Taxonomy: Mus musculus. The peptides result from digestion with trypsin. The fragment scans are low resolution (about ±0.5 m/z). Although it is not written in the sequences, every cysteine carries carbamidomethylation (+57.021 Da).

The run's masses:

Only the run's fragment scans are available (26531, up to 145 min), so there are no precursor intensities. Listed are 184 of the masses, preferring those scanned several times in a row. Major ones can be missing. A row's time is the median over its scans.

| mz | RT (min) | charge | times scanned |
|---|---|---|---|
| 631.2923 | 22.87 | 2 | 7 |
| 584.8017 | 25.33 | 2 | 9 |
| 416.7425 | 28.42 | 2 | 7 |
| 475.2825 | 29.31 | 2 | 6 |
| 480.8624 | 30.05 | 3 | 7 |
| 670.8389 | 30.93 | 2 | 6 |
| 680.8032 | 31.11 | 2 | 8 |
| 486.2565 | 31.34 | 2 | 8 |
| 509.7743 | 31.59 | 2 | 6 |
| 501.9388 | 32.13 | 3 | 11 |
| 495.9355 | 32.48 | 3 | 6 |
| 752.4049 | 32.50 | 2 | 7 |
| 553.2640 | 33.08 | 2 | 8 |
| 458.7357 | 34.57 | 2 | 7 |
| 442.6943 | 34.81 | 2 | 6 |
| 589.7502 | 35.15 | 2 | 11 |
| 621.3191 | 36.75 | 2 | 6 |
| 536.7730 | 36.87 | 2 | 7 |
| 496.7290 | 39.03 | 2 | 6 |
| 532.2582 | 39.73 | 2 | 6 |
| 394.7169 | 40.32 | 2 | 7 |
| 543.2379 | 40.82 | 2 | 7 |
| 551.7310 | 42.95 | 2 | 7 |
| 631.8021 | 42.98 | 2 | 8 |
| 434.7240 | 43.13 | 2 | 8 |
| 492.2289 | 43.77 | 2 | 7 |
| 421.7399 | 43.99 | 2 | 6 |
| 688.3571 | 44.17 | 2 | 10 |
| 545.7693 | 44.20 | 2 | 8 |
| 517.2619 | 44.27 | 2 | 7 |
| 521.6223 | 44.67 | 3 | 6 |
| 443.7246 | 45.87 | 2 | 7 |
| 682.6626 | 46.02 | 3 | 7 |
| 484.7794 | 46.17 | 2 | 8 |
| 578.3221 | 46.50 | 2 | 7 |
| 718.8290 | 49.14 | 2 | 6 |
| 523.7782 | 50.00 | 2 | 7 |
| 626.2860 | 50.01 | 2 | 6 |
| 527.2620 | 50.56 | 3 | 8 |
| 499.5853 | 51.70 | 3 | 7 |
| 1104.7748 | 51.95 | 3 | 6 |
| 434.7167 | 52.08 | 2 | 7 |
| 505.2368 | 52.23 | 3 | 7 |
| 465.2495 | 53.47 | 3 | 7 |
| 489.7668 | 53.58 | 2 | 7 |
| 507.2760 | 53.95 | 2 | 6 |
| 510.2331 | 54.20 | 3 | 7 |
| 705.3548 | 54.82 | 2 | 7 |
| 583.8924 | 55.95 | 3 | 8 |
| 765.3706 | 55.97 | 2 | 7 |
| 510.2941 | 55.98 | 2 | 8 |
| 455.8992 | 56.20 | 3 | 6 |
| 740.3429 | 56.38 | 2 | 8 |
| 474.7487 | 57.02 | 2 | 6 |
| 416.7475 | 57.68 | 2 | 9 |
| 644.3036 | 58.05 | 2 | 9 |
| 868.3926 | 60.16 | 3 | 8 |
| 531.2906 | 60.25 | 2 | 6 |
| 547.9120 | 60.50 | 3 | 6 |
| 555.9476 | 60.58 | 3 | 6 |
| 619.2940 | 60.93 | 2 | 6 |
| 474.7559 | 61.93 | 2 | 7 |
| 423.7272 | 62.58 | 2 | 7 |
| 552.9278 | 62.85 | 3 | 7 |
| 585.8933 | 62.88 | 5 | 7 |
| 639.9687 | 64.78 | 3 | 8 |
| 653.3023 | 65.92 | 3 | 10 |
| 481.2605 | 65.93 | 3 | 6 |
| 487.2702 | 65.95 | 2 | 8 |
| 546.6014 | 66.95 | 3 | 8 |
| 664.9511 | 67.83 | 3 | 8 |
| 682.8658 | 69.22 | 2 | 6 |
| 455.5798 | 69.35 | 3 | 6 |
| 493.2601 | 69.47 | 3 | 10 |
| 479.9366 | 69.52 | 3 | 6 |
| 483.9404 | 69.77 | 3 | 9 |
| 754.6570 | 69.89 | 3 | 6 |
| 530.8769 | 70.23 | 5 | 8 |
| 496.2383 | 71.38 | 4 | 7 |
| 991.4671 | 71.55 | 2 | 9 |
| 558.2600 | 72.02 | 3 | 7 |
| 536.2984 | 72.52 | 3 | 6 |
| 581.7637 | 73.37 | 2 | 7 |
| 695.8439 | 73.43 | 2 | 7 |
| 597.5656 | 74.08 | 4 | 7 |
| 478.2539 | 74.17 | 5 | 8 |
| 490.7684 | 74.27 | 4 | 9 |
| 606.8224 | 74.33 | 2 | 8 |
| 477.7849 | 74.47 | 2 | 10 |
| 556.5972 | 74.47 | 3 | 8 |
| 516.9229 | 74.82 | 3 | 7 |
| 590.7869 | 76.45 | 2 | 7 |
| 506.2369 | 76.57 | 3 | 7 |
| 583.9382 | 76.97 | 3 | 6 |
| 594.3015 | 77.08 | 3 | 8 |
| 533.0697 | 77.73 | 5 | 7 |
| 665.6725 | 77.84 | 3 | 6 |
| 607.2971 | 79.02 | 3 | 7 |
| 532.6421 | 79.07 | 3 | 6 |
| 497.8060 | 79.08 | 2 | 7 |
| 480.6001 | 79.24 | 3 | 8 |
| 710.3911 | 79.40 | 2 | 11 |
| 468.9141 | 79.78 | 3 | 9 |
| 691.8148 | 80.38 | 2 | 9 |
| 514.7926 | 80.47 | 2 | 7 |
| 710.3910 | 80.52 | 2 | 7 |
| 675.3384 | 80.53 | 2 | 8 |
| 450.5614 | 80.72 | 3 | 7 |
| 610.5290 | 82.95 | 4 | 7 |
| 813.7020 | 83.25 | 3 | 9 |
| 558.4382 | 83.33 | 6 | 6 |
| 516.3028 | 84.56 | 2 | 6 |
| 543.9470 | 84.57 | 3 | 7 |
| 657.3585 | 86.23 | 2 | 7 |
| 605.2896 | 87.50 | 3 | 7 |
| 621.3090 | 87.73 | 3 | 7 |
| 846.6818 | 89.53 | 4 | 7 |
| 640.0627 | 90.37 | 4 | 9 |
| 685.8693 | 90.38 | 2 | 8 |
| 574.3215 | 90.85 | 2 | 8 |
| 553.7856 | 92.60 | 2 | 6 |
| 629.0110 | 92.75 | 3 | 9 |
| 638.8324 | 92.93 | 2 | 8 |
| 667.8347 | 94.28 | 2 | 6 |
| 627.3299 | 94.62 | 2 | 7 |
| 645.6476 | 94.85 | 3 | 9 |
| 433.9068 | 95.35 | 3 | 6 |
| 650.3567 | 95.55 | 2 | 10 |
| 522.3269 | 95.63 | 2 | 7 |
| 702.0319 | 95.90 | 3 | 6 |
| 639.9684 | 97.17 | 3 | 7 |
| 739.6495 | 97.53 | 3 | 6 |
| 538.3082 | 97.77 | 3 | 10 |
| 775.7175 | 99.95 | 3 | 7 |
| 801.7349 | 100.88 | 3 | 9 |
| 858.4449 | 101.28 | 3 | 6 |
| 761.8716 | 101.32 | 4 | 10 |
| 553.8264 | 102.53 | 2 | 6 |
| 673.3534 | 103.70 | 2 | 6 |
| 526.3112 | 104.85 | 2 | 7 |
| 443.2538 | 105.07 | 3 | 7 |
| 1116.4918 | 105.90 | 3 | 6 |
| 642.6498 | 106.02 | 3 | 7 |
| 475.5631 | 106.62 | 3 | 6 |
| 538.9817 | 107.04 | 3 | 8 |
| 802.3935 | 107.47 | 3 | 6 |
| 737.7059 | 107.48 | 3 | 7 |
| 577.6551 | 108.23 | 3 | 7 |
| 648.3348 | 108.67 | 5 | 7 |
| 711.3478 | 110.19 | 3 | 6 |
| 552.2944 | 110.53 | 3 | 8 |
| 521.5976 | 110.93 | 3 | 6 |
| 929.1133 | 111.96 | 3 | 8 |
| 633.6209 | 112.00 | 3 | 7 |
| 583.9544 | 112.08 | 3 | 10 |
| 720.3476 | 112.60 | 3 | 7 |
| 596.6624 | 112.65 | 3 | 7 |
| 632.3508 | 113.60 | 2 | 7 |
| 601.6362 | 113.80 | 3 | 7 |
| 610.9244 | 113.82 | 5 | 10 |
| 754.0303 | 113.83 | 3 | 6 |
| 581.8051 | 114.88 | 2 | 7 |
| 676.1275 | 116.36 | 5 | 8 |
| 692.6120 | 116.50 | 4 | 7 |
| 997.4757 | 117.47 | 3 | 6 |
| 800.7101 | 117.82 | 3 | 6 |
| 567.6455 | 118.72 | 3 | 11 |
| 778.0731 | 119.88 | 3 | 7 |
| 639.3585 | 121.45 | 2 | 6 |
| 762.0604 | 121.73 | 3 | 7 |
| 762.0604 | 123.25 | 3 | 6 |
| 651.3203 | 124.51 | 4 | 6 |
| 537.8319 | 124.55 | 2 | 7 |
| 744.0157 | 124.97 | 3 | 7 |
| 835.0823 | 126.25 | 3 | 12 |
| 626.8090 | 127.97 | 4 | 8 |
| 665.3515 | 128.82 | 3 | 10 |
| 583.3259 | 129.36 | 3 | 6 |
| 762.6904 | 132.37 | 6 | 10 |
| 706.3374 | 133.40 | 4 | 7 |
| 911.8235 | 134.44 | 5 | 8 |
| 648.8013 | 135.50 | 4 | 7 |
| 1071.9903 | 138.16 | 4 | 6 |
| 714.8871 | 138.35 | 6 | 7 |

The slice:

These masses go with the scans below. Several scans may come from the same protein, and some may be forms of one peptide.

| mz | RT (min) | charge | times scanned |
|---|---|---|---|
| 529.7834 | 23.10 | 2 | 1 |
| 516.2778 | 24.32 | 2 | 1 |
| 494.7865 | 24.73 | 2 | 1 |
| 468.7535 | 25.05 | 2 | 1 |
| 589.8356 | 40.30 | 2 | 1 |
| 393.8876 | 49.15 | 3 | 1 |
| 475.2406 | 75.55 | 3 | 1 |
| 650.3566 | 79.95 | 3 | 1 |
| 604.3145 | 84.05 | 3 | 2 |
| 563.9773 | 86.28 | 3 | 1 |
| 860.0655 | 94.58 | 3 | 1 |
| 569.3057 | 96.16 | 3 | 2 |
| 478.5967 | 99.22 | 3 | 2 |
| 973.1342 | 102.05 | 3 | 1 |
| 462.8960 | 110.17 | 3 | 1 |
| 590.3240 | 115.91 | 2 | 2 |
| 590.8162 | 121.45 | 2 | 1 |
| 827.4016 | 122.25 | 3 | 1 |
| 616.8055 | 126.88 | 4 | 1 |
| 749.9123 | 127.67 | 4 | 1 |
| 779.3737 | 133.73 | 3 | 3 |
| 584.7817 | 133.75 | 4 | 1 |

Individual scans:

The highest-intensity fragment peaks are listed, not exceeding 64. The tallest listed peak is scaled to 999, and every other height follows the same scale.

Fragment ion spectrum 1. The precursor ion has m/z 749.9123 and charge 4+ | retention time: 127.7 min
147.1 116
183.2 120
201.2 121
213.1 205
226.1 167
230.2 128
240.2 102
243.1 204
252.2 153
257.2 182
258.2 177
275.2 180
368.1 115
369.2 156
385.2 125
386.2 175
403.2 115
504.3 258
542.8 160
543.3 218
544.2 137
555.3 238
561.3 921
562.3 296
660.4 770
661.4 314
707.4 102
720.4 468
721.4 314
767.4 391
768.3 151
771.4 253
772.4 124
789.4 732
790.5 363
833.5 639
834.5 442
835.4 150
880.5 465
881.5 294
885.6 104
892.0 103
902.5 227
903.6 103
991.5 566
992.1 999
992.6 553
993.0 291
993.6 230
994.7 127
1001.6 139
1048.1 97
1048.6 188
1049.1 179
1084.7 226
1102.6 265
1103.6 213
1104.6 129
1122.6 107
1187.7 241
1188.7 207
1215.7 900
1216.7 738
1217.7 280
Matches:
- SLRTFDLPATIPKLDTPDLLEVGTQQK, 99%
Peak identities: y1 (147.1); b2-H2O (183.2); b2 (201.2); y2-H2O (257.2); y2 (275.2); y3-H2O (385.2); y3-NH3 (386.2); y3 (403.2); y4 (504.3); y5-H2O (543.3); y5 (561.3); y5 iso1 (562.3); y6 (660.4); y6 iso1 (661.4); b6 (720.4); y7-H2O (771.4); y7 (789.4); y7 iso1 (790.5); b7 (833.5); b7 iso1 (834.5); b16++ or y8-NH3 (885.6); y8 (902.5); y8 iso1 (903.6); b18++ (991.5); b9 (1001.6); b19++ (1048.1); b10-H2O (1084.7); b10 (1102.6); b10 iso1 (1103.6); a11 or y22-H2O++ (1187.7); b11 (1215.7); b11 iso1 (1216.7)

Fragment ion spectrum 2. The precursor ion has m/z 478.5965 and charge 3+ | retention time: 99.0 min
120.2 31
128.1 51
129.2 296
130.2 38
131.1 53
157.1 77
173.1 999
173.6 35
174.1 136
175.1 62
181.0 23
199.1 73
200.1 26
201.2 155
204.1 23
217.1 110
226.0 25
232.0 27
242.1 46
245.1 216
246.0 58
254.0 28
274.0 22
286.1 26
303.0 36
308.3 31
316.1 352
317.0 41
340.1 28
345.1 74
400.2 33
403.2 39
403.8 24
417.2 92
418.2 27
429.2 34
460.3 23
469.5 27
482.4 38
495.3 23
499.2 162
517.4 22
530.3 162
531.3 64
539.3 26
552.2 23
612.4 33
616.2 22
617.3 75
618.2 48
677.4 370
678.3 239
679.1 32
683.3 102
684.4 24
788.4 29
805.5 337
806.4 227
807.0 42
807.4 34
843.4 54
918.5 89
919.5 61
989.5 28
Matches:
- SLDEAIKFINQR, 99%
Peak identities: Imm-F (120.2); y1-H2O (157.1); a2 (173.1); b2 (201.2); b3 (316.1); y3-NH3 (400.2); y6++ (403.2); y3 (417.2); y3 iso1 (418.2); y8++ (495.3); b5-NH3 (499.2); y4 (530.3); y4 iso1 (531.3); y10++ (617.3); y5 (677.4); y6 (805.5); y6 iso1 (806.4); y7 (918.5); y7 iso1 (919.5); y8 (989.5)

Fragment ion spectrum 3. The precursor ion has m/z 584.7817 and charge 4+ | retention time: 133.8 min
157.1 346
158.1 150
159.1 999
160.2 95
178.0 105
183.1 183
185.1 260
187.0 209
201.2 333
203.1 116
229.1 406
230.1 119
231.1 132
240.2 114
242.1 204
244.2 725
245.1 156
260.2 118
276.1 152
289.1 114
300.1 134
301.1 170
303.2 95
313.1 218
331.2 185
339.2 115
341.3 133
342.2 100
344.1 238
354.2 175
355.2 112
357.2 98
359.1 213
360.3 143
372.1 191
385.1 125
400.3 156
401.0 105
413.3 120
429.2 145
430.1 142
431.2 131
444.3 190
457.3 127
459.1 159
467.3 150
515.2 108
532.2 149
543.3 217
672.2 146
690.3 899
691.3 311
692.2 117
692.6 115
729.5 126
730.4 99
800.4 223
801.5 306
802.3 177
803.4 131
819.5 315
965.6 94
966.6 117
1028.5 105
Matches:
- LAGAMVWALDLDDFQGTCQPK, 99%
Peak identities: a2 (157.1); Imm-W (159.1); b2 (185.1); b3 (242.1); y2 (244.2); b4 (313.1); y3-H2O (354.2); y3 (372.1); b5 (444.3); y4 (532.2); b6 (543.3); y6 (690.3); y6 iso1 (691.3); b8 (800.4); b10 (1028.5)

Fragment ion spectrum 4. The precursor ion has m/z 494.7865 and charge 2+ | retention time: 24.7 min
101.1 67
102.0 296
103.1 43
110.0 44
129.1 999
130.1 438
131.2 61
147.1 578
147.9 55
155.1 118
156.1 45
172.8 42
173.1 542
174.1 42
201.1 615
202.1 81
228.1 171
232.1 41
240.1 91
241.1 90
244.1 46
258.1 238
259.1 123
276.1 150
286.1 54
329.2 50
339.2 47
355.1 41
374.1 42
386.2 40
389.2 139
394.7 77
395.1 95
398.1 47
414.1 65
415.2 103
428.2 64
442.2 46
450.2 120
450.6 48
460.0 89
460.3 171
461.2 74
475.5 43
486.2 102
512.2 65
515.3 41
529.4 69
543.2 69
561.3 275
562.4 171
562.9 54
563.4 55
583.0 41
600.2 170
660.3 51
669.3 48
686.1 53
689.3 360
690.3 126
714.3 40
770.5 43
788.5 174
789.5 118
Matches:
- AEVKTAIEK, 99%
Peak identities: y1-H2O (129.1); y1 (147.1); a2 (173.1); b2 (201.1); y2-H2O (258.1); y2 (276.1); y3 (389.2); y7++ (394.7); b4 (428.2); y4-H2O (442.2); y8-H2O++ (450.2); y4 (460.3); b5-NH3 (512.2); b5 (529.4); y5-H2O (543.2); y5 (561.3); b6 (600.2); y6 (689.3); y6 iso1 (690.3); y7-H2O (770.5); y7 (788.5)

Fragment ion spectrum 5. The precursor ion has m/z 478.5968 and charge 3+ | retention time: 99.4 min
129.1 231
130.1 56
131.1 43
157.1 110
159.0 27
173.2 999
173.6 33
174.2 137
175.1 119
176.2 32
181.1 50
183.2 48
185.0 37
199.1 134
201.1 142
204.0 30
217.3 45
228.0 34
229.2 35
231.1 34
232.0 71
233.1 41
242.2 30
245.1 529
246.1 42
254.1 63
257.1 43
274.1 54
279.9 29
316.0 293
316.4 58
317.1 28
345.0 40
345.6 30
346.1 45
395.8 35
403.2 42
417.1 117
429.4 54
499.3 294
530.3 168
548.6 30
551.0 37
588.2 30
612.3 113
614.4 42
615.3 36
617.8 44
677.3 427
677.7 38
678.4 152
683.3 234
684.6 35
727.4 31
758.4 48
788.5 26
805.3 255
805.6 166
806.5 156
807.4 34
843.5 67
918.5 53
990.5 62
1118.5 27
Same precursor as scan 2 and at about the same time. Recurring here: scan 2's b2, b3, y3, y4, y5, y6, y6++ and y7.
Matches:
- SLDEAIKFINQR, 99%
Peak identities: y1-H2O (157.1); a2 (173.2); b2-H2O (183.2); b2 (201.1); b3 (316.0); y6++ (403.2); y3 (417.1); y4 (530.3); y5 (677.3); y6 (805.3); y7 (918.5); y9 (1118.5)

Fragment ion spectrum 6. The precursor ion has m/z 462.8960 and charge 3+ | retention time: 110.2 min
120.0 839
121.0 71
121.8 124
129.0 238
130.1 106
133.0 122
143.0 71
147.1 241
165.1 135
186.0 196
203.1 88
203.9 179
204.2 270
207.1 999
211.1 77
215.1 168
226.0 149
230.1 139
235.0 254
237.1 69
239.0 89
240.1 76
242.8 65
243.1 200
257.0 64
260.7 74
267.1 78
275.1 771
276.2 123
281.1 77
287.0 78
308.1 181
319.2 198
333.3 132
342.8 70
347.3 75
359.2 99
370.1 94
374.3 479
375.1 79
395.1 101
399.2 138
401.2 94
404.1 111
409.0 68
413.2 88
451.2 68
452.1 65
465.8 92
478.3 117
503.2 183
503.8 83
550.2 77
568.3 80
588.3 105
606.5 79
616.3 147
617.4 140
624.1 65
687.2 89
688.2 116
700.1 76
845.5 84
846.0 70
Matches:
- SFFCSAALEVAGK, 99%
Peak identities: Imm-F (120.0); y1-H2O (129.0); y1 (147.1); y2-H2O (186.0); y2 (204.2); a2 (207.1); b2 (235.0); y3-H2O (257.0); y3 (275.1); y4 (374.3); y4 iso1 (375.1); y5 (503.2); y6 (616.3); y7 (687.2); b6 (700.1); y9 (845.5)

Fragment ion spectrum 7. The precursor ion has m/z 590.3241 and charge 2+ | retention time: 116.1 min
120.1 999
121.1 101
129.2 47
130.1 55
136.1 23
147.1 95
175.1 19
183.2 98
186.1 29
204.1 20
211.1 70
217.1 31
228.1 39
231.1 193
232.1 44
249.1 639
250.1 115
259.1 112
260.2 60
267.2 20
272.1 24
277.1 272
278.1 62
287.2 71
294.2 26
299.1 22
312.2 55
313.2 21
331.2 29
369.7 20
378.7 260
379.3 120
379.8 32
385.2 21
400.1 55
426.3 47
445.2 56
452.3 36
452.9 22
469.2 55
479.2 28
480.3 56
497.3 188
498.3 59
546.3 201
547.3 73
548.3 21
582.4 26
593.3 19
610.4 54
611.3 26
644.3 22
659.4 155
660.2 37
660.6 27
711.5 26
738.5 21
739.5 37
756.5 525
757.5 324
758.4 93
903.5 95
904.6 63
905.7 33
Matches:
- EFFPLTNAIK, 99%
Peak identities: Imm-F (120.1); y1-H2O (129.2); y1-NH3 (130.1); y1 (147.1); a2 (249.1); b2-H2O (259.1); y2 (260.2); b2 (277.1); y3 (331.2); y7++ (378.7); y4 (445.2); y8++ (452.3); y5 (546.3); y5 iso1 (547.3); y6 (659.4); y6 iso1 (660.2); y7-H2O (738.5); y7-NH3 (739.5); y7 (756.5); y7 iso1 (757.5); y8 (903.5); y8 iso1 (904.6)

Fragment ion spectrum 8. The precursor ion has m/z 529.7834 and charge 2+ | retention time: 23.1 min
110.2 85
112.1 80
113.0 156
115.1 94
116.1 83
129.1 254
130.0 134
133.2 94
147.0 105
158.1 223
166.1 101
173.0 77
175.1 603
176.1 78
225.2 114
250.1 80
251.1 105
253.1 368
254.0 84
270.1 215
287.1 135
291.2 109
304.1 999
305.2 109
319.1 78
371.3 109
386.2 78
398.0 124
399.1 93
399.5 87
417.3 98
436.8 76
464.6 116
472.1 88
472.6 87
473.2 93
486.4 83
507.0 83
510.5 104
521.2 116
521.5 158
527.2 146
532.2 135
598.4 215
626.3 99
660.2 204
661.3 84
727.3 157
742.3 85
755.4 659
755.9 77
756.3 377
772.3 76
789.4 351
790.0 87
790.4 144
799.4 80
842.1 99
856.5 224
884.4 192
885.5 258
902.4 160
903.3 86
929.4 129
Matches:
- LREQVEER, 95%
Peak identities: y1 (175.1); b2-NH3 (253.1); b2 (270.1); y2 (304.1); y6-H2O++ (386.2); y7++ (473.2); b4 (527.2); y4 (532.2); b5 (626.3); y5 (660.2); y5 iso1 (661.3); b6 (755.4); y6-NH3 (772.3); y6 (789.4); b7 (884.4)

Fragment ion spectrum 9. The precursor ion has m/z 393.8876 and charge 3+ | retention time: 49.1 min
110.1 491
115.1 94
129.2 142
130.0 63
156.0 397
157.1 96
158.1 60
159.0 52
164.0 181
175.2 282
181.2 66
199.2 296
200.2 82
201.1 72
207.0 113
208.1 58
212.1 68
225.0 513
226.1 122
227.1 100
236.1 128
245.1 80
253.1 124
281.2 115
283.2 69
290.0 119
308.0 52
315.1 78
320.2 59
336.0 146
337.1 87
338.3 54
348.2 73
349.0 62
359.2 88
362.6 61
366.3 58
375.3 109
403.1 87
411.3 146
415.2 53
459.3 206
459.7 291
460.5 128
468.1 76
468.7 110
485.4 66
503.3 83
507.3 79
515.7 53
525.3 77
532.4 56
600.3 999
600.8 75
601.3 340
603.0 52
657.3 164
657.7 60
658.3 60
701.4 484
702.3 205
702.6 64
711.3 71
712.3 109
Matches:
- IIN(deam)HTPQLSR, 85%
- IINHTPQ(deam)LSR, 10%
The doubt is over which residue is modified.
Peak identities (first sequence): Imm-H (110.1); y1 (175.2); a2 (199.2); y2-NH3 (245.1); y3 (375.3); b7++ (403.1); b8++ (459.7); y4-H2O (485.4); y4 (503.3); y5 (600.3); y6 (701.4); y6 iso1 (702.3)

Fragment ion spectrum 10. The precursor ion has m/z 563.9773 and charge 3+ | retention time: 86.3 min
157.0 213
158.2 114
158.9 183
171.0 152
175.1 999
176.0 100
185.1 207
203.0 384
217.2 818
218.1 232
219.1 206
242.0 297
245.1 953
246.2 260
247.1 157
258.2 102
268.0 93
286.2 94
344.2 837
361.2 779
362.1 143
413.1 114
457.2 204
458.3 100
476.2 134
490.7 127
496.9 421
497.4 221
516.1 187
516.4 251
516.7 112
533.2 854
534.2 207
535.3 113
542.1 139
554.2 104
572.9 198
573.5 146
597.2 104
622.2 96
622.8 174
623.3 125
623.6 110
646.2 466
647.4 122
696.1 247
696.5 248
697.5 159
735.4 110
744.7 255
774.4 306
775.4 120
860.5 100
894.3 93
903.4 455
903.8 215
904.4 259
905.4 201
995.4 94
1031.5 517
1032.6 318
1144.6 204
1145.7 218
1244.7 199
Matches:
- TTPFVIKEQIGDSVR, 99%
Peak identities: y1-H2O (157.0); y1 (175.1); b2-H2O (185.1); b2 (203.0); y3-NH3 or y9+++ (344.2); y3 (361.2); y3 iso1 (362.1); y4 (476.2); y13+++ (496.9); y9++ (516.4); y5 (533.2); y5 iso1 (534.2); y10++ (572.9); y11++ (622.8); y6 (646.2); y12++ (696.1); y13-H2O++ (735.4); y7 (774.4); y7 iso1 (775.4); y8 (903.4); y9 (1031.5); y9 iso1 (1032.6); y10 (1144.6)

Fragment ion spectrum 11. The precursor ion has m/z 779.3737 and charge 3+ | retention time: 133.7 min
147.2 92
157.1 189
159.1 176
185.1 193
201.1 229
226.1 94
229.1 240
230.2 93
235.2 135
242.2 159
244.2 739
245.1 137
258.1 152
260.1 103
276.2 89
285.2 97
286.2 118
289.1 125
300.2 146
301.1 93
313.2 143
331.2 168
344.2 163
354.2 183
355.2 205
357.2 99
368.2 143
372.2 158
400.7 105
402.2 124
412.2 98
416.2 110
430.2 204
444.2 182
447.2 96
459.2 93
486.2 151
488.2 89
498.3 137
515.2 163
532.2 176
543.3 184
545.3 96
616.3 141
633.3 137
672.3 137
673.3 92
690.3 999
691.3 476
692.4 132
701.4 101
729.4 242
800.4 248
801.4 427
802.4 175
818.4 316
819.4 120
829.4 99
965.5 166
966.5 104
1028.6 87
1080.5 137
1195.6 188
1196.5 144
The same neutral mass as scan 3, at another charge and at about the same time. Shared peaks include scan 3's b5, b6, b8, b10, y2, y3, y4 and y6.
Matches:
- LAGAMVWALDLDDFQGTCQPK, 99%
Peak identities: y1 (147.2); a2 (157.1); Imm-W (159.1); b2 (185.1); y2-H2O (226.1); b3 (242.2); y2 (244.2); a4 (285.2); b4 (313.2); y3-H2O (354.2); y3-NH3 (355.2); y3 (372.2); a5 (416.2); b5 (444.2); y4-NH3 or b10++ (515.2); y4 (532.2); b6 (543.3); y5-NH3 (616.3); y5 (633.3); y6-H2O (672.3); y6 (690.3); y6 iso1 (691.3); a7 (701.4); b7 (729.4); b8 (800.4); y7-NH3 (801.4); y7-NH3 iso1 (802.4); y7 (818.4); y7 iso1 (819.4); y8 (965.5); y8 iso1 (966.5); b10 (1028.6); y9 (1080.5); y10 (1195.6); y10 iso1 (1196.5)

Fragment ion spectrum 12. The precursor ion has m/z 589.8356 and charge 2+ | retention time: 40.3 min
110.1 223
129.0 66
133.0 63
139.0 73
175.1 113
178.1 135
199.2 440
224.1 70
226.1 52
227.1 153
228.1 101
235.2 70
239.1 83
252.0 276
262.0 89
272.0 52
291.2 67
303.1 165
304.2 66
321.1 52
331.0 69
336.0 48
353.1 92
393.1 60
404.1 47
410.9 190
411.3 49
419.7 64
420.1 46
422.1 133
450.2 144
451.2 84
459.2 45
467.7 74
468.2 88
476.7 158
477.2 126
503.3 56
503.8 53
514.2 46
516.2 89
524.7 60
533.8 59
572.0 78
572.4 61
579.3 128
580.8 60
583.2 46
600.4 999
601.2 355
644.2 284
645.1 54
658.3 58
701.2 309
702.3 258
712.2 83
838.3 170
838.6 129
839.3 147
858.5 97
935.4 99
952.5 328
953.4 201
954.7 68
Against scan 9, the neutral mass is about 0.98 Da lighter. Recurring here: that scan's y1, y4, y5 and y6.
Matches:
- IINHTPQLSR, 99%
Peak identities: Imm-H (110.1); y1 (175.1); a2 (199.2); b2 (227.1); y2 (262.0); y7-H2O++ (410.9); y7++ (419.7); a4 (450.2); y8++ (476.7); y4 (503.3); b5 (579.3); precursor-H2O++ (580.8); y5-NH3 (583.2); y5 (600.4); y5 iso1 (601.2); b6-H2O (658.3); y6 (701.2); y7 (838.3); y8-NH3 (935.4); y8 (952.5); y8 iso1 (953.4)

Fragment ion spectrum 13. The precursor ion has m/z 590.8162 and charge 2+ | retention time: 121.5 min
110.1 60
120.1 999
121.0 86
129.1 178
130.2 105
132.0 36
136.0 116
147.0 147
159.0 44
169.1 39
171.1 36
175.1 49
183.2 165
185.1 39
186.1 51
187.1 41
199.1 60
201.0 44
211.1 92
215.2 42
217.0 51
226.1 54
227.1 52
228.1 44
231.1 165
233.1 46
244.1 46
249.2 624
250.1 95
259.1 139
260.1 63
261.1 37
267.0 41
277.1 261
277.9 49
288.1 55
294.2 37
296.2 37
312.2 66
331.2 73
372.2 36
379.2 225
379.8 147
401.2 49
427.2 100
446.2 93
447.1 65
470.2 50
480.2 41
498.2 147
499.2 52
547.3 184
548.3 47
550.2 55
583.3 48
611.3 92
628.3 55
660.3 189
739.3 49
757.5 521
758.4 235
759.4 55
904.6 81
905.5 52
Against scan 7, this peptide measures about 0.98 Da heavier. Recurring here: scan 7's b2, y1 and y3.
Matches:
- EFFPLTN(deam)AIK, 98%
Peak identities: Imm-F (120.1); y1-H2O (129.1); y1 (147.0); a2 (249.2); b2-H2O (259.1); b2 (277.1); y3 (331.2); y7++ (379.2); y4 (446.2); y5 (547.3); y5 iso1 (548.3); y6 (660.3); y7 (757.5); y7 iso1 (758.4); y8 (904.6); y8 iso1 (905.5)

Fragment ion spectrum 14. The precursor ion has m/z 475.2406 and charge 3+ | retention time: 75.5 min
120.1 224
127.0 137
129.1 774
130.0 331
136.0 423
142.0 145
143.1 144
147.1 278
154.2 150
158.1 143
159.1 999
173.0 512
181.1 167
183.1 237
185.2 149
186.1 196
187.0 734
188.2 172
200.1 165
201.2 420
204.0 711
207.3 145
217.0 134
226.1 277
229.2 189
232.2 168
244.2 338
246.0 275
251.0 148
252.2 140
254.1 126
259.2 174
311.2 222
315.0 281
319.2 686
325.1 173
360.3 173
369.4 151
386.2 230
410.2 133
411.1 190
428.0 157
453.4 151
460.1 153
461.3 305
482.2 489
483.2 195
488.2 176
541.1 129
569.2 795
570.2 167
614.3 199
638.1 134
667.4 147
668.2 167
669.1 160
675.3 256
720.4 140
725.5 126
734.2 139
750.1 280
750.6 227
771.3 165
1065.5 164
Matches:
- SVQAIDAAVSYN(deam)GK, 99%
Peak identities: y1-H2O (129.1); Imm-Y (136.0); y1 (147.1); a2 (159.1); y2-H2O (186.1); b2 (187.0); y2 (204.0); b3 (315.0); y3 (319.2); b4 (386.2); b9++ (428.0); y4 (482.2); y4 iso1 (483.2); y5 (569.2); y5 iso1 (570.2); b6 (614.3); y6 (668.2)

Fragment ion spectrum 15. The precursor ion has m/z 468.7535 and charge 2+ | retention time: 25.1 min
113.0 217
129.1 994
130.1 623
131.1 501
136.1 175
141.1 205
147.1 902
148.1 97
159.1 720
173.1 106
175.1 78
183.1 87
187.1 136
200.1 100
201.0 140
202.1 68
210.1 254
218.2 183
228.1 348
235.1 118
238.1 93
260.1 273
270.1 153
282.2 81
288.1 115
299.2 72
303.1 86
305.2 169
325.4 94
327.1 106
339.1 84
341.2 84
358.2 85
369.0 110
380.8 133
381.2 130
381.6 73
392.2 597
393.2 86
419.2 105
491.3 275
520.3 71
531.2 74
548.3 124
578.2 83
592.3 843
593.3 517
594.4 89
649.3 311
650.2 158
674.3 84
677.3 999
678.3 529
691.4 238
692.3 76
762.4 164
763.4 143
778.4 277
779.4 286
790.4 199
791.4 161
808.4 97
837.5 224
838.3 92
Matches:
- TVSQSSSLK, 55%
Peak identities: y1-H2O (129.1); y1 (147.1); a2 (173.1); b2-H2O (183.1); b2 (201.0); a3 or y2 (260.1); b3-H2O (270.1); b3 (288.1); y6 (649.3); y6 iso1 (650.2); b7 (677.3); b7 iso1 (678.3); a8 (762.4); b8 (790.4)

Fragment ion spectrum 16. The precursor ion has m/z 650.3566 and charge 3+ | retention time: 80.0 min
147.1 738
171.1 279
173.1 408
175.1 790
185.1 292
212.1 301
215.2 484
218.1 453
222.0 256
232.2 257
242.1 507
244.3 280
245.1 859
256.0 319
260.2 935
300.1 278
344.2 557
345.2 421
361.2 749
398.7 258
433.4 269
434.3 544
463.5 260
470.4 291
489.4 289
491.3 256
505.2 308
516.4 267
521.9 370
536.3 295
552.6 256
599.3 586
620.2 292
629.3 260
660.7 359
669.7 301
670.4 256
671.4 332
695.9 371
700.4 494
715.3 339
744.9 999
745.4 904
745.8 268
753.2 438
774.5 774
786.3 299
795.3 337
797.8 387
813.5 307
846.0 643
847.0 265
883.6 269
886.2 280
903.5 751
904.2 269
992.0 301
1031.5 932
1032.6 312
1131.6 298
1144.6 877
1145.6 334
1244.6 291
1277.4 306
Compared with scan 10, the neutral mass is about 259.14 Da heavier. The peaks in common include that scan's y1, y7, y8, y9, y9++, y10 and y12++.
Matches:
- MKTTPFVIKEQIGDSVR, 99%
Peak identities: y1 (175.1); a2 (232.2); b2-H2O (242.1); b2 (260.2); y3 or b3 (361.2); y9++ (516.4); y6-NH3 (629.3); y12++ (695.9); y7 (774.5); y14++ or b14++ (795.3); y8 (903.5); y9 (1031.5); y9 iso1 (1032.6); y10 (1144.6); y10 iso1 (1145.6)

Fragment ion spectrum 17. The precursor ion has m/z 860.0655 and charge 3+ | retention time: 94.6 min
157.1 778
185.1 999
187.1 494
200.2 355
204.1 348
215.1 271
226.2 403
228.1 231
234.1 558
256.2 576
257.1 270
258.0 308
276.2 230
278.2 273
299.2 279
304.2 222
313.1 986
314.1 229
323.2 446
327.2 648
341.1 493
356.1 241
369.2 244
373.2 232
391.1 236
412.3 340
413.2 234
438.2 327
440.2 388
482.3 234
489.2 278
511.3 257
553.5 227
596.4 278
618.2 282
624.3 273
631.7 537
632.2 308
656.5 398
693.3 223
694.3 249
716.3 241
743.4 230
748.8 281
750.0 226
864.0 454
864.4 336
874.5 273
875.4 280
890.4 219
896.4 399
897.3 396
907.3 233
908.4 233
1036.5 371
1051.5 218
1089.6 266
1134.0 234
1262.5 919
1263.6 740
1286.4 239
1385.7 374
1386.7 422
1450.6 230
Matches:
- LAALALASSENSSTPEECEEVNEK, 99%
Peak identities: a2 (157.1); b2 (185.1); b3 (256.2); y2 (276.2); b4 (369.2); y3-NH3 (373.2); b5 (440.2); y4 (489.2); b6 (553.5); a7 (596.4); y5 (618.2); b7 (624.3); y7-NH3 (890.4); y7 or b18-H2O++ (907.3); y8 (1036.5); y10 (1262.5); y10 iso1 (1263.6); y12 (1450.6)

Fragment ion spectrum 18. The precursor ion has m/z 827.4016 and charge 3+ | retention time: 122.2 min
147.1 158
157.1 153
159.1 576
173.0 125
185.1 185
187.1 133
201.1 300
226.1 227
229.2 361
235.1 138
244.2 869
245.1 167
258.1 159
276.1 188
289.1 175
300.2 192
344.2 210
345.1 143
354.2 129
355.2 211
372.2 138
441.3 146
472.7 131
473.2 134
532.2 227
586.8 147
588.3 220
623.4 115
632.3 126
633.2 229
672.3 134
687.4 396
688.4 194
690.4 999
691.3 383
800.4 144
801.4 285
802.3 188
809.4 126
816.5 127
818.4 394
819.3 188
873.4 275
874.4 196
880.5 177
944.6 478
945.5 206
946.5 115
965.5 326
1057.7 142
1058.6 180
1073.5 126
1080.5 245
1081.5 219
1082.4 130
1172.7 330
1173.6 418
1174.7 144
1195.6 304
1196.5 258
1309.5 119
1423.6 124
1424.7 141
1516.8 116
Against scan 11, the neutral mass is about 144.08 Da heavier. Recurring here: scan 11's y3, y4, y5, y6, y7, y8, y9 and y10. Shifted by that mass: that scan's b5 to 588.3 (b6 here), b6 to 687.4 (b7 here), b7 to 873.4 (b8 here), b8 to 944.6 (b9 here), b10 to 1172.7 (b11 here).
Matches:
- KLAGAM(ox)VWALDLDDFQGTCQPK, 99%
Peak identities: y1 (147.1); b3++ (157.1); Imm-W (159.1); y2-H2O (226.1); y2 (244.2); b7++ (344.2); y3-H2O (354.2); y3-NH3 (355.2); y3 (372.2); b5 (441.3); b9++ (472.7); y4 (532.2); b11++ (586.8); b6 (588.3); y5 (633.2); y6-H2O (672.3); b7 (687.4); b7 iso1 (688.4); y6 (690.4); y6 iso1 (691.3); y7-H2O (800.4); y7-NH3 (801.4); y7-NH3 iso1 (802.3); y7 (818.4); y7 iso1 (819.3); b8 (873.4); b8 iso1 (874.4); b9 (944.6); b9 iso1 (945.5); y8 (965.5); b10 (1057.7); y9 (1080.5); b11 (1172.7); y10 (1195.6); y10 iso1 (1196.5); y12 (1423.6)

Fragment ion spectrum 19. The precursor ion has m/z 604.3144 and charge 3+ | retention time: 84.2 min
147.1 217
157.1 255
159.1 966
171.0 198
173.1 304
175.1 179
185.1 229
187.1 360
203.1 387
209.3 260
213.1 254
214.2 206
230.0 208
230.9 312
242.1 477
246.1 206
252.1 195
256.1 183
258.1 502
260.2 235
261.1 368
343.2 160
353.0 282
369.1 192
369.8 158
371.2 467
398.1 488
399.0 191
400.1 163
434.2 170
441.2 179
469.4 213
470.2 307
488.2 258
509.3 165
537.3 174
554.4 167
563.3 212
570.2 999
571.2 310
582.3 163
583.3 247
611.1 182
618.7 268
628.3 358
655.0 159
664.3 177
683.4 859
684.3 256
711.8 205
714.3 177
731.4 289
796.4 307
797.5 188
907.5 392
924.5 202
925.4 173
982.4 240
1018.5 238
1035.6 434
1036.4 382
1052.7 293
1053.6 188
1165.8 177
Matches: no confident match

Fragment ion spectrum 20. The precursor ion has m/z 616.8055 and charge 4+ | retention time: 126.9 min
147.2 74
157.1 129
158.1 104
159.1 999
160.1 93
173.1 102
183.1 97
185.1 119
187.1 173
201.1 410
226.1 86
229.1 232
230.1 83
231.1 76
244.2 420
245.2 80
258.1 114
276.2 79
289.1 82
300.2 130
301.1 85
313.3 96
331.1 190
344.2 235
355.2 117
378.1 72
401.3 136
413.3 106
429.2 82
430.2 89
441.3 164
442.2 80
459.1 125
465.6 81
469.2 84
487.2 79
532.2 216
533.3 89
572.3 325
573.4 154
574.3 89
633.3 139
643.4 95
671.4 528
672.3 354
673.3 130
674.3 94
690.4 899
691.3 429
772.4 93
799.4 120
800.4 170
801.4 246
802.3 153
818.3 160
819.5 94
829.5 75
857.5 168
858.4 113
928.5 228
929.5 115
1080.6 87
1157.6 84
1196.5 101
Compared with scan 18, this peptide measures about 15.99 Da lighter. The peaks in common include scan 18's b5, y1, y2, y4, y5, y6, y7 and y9. Shifted by that mass: that scan's b6 to 572.3, b7 to 671.4, b8 to 857.5, b9 to 928.5.
Matches:
- KLAGAMVWALDLDDFQGTCQPK, 99%
Peak identities: y1 (147.2); b3++ (157.1); Imm-W (159.1); y2-H2O (226.1); y2 (244.2); b3 (313.3); y3-NH3 (355.2); a5 (413.3); b8++ (429.2); b5 (441.3); y4 (532.2); y4 iso1 (533.3); b6 (572.3); b6 iso1 (573.4); y5 (633.3); a7 (643.4); b7 (671.4); y6 (690.4); y6 iso1 (691.3); y7-H2O (800.4); y7-NH3 (801.4); y7-NH3 iso1 (802.3); y7 (818.3); y7 iso1 (819.5); a8 (829.5); b8 (857.5); b8 iso1 (858.4); b9 (928.5); b9 iso1 (929.5); y9 (1080.6)

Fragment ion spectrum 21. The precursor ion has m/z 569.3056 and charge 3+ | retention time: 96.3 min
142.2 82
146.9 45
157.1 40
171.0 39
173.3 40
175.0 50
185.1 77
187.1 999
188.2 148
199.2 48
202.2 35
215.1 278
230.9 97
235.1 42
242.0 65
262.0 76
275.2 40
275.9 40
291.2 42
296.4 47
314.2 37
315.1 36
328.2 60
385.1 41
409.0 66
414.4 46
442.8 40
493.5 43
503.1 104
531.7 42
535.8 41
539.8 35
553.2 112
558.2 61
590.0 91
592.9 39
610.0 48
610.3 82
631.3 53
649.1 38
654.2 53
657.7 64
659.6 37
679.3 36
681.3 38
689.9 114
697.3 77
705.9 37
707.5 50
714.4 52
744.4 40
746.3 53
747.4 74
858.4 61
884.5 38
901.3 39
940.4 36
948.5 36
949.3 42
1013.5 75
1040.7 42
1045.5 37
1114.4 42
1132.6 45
Matches:
- TILAETEGM(ox)LKDLQK, 99%
Peak identities: a2 (187.1); b2 (215.1); y2 (275.2); b3 (328.2); y4 (503.1); y10++ (590.0); y5 (631.3); y12++ (689.9); y6 (744.4); y8 (948.5)

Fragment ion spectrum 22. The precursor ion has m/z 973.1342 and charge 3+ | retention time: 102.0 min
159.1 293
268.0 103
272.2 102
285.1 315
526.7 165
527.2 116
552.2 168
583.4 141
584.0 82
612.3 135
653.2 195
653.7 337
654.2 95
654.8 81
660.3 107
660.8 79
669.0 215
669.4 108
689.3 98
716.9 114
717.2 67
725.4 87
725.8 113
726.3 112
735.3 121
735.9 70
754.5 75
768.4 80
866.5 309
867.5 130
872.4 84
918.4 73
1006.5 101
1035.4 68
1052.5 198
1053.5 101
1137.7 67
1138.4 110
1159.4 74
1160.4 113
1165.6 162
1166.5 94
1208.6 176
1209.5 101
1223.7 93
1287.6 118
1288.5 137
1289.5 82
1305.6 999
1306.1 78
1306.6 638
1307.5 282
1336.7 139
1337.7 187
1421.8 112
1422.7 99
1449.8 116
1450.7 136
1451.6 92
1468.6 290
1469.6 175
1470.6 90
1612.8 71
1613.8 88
Matches:
- QRPGQGLEWIGNIYPSDSETHYNQK, 90%
Peak identities: Imm-W (159.1); b2 (285.1); b9++ (526.7); y4 (552.2); b10++ (583.4); y11++ (653.7); b12++ (669.0); y5 (689.3); b13-NH3++ or b13-H2O++ (716.9); b13++ (725.4); y12++ (735.3); b8 (866.5); b8 iso1 (867.5); y8 (1006.5); b9-NH3 (1035.4); b9 (1052.5); b9 iso1 (1053.5); a10 (1137.7); b10 (1165.6); b10 iso1 (1166.5); y10 (1208.6); y10 iso1 (1209.5); y11-H2O (1287.6); y11-NH3 (1288.5); y11-NH3 iso1 (1289.5); y11 (1305.6); b12 (1336.7); b13 (1449.8); y12 (1468.6); y12 iso1 (1469.6); b14 (1612.8); b14 iso1 (1613.8)

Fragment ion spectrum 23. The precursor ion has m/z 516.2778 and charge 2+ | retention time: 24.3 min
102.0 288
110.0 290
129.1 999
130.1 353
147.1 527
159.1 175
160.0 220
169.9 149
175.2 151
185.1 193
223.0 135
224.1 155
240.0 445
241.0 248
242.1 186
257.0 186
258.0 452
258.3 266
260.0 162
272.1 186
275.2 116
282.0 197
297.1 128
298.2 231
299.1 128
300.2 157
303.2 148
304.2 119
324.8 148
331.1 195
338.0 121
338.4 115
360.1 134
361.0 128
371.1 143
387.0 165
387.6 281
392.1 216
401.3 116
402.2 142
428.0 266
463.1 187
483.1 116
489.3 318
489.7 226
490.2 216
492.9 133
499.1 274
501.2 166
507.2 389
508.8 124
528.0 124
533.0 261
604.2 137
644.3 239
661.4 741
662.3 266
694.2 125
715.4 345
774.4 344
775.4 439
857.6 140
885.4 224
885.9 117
Matches:
- EQIGDSVRK, 99%
Peak identities: a1 (102.0); y1-H2O (129.1); y1 (147.1); b2-H2O (240.0); b2 (258.0); y2 (303.2); b3 (371.1); y3 (402.2); y4 (489.3); precursor-H2O++ (507.2); y5 (604.2); y6-NH3 (644.3); y6 (661.4); y6 iso1 (662.3); y7 (774.4); b8 (885.4)

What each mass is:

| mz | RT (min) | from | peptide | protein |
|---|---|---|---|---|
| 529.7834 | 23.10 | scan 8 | LREQVEER | Nop56 |
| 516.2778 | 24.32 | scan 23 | EQIGDSVRK | Ifnar2 |
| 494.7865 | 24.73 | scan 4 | AEVKTAIEK | Mmp8 |
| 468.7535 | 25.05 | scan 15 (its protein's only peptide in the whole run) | TVSQSSSLK (uncertain) | Aff4, if the peptide is right (rests on one peptide) |
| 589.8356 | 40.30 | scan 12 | IINHTPQLSR | Mmp8 |
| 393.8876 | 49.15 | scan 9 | IIN(deam)HTPQLSR (site uncertain) | Mmp8 |
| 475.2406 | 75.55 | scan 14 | SVQAIDAAVSYN(deam)GK | Mmp8 |
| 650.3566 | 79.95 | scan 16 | MKTTPFVIKEQIGDSVR | Ifnar2 |
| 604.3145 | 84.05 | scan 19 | unassigned | - |
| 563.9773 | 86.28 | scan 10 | TTPFVIKEQIGDSVR | Ifnar2 |
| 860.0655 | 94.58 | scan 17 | LAALALASSENSSTPEECEEVNEK | Nop56 |
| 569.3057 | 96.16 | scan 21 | TILAETEGM(ox)LKDLQK | Rrbp1 |
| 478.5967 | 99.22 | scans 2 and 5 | SLDEAIKFINQR | Aldh3a1 |
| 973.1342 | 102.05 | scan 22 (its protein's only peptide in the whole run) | QRPGQGLEWIGNIYPSDSETHYNQK | Ighv1-61 (rests on one peptide) |
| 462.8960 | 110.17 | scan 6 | SFFCSAALEVAGK | Icam1 |
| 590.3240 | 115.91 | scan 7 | EFFPLTNAIK | Chi3l1 |
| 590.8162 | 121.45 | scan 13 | EFFPLTN(deam)AIK | Chi3l1 |
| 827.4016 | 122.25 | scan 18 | KLAGAM(ox)VWALDLDDFQGTCQPK | Chi3l1 |
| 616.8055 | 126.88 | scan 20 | KLAGAMVWALDLDDFQGTCQPK | Chi3l1 |
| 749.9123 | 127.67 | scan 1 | SLRTFDLPATIPKLDTPDLLEVGTQQK | Icam1 |
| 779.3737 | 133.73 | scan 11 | LAGAMVWALDLDDFQGTCQPK | Chi3l1 |
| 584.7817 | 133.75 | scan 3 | LAGAMVWALDLDDFQGTCQPK | Chi3l1 |

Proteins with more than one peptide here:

- Scans 1 and 6: 2 peptides of Intercellular adhesion molecule 1 (Icam1, P13597). These scans cover residues 210-236 and 371-383 of its 537 residues.
- Scans 3, 7, 11, 13, 18 and 20: 3 peptides of Chitinase-3-like protein 1 (Chi3l1, Q61362). These scans cover residues 354-385 of its 389 residues.
- Scans 4, 9, 12 and 14: 3 peptides of Neutrophil collagenase (Mmp8, O70138). These scans cover residues 117-135 and 373-386 of its 465 residues.
- Scans 8 and 17: 2 peptides of Nucleolar protein 56 (Nop56, Q9D6Z1). These scans cover residues 397-404 and 454-477 of its 580 residues.
- Scans 10, 16 and 23: 3 peptides of Interferon alpha/beta receptor 2 (Ifnar2, O35664). These scans cover residues 166-183 of its 513 residues.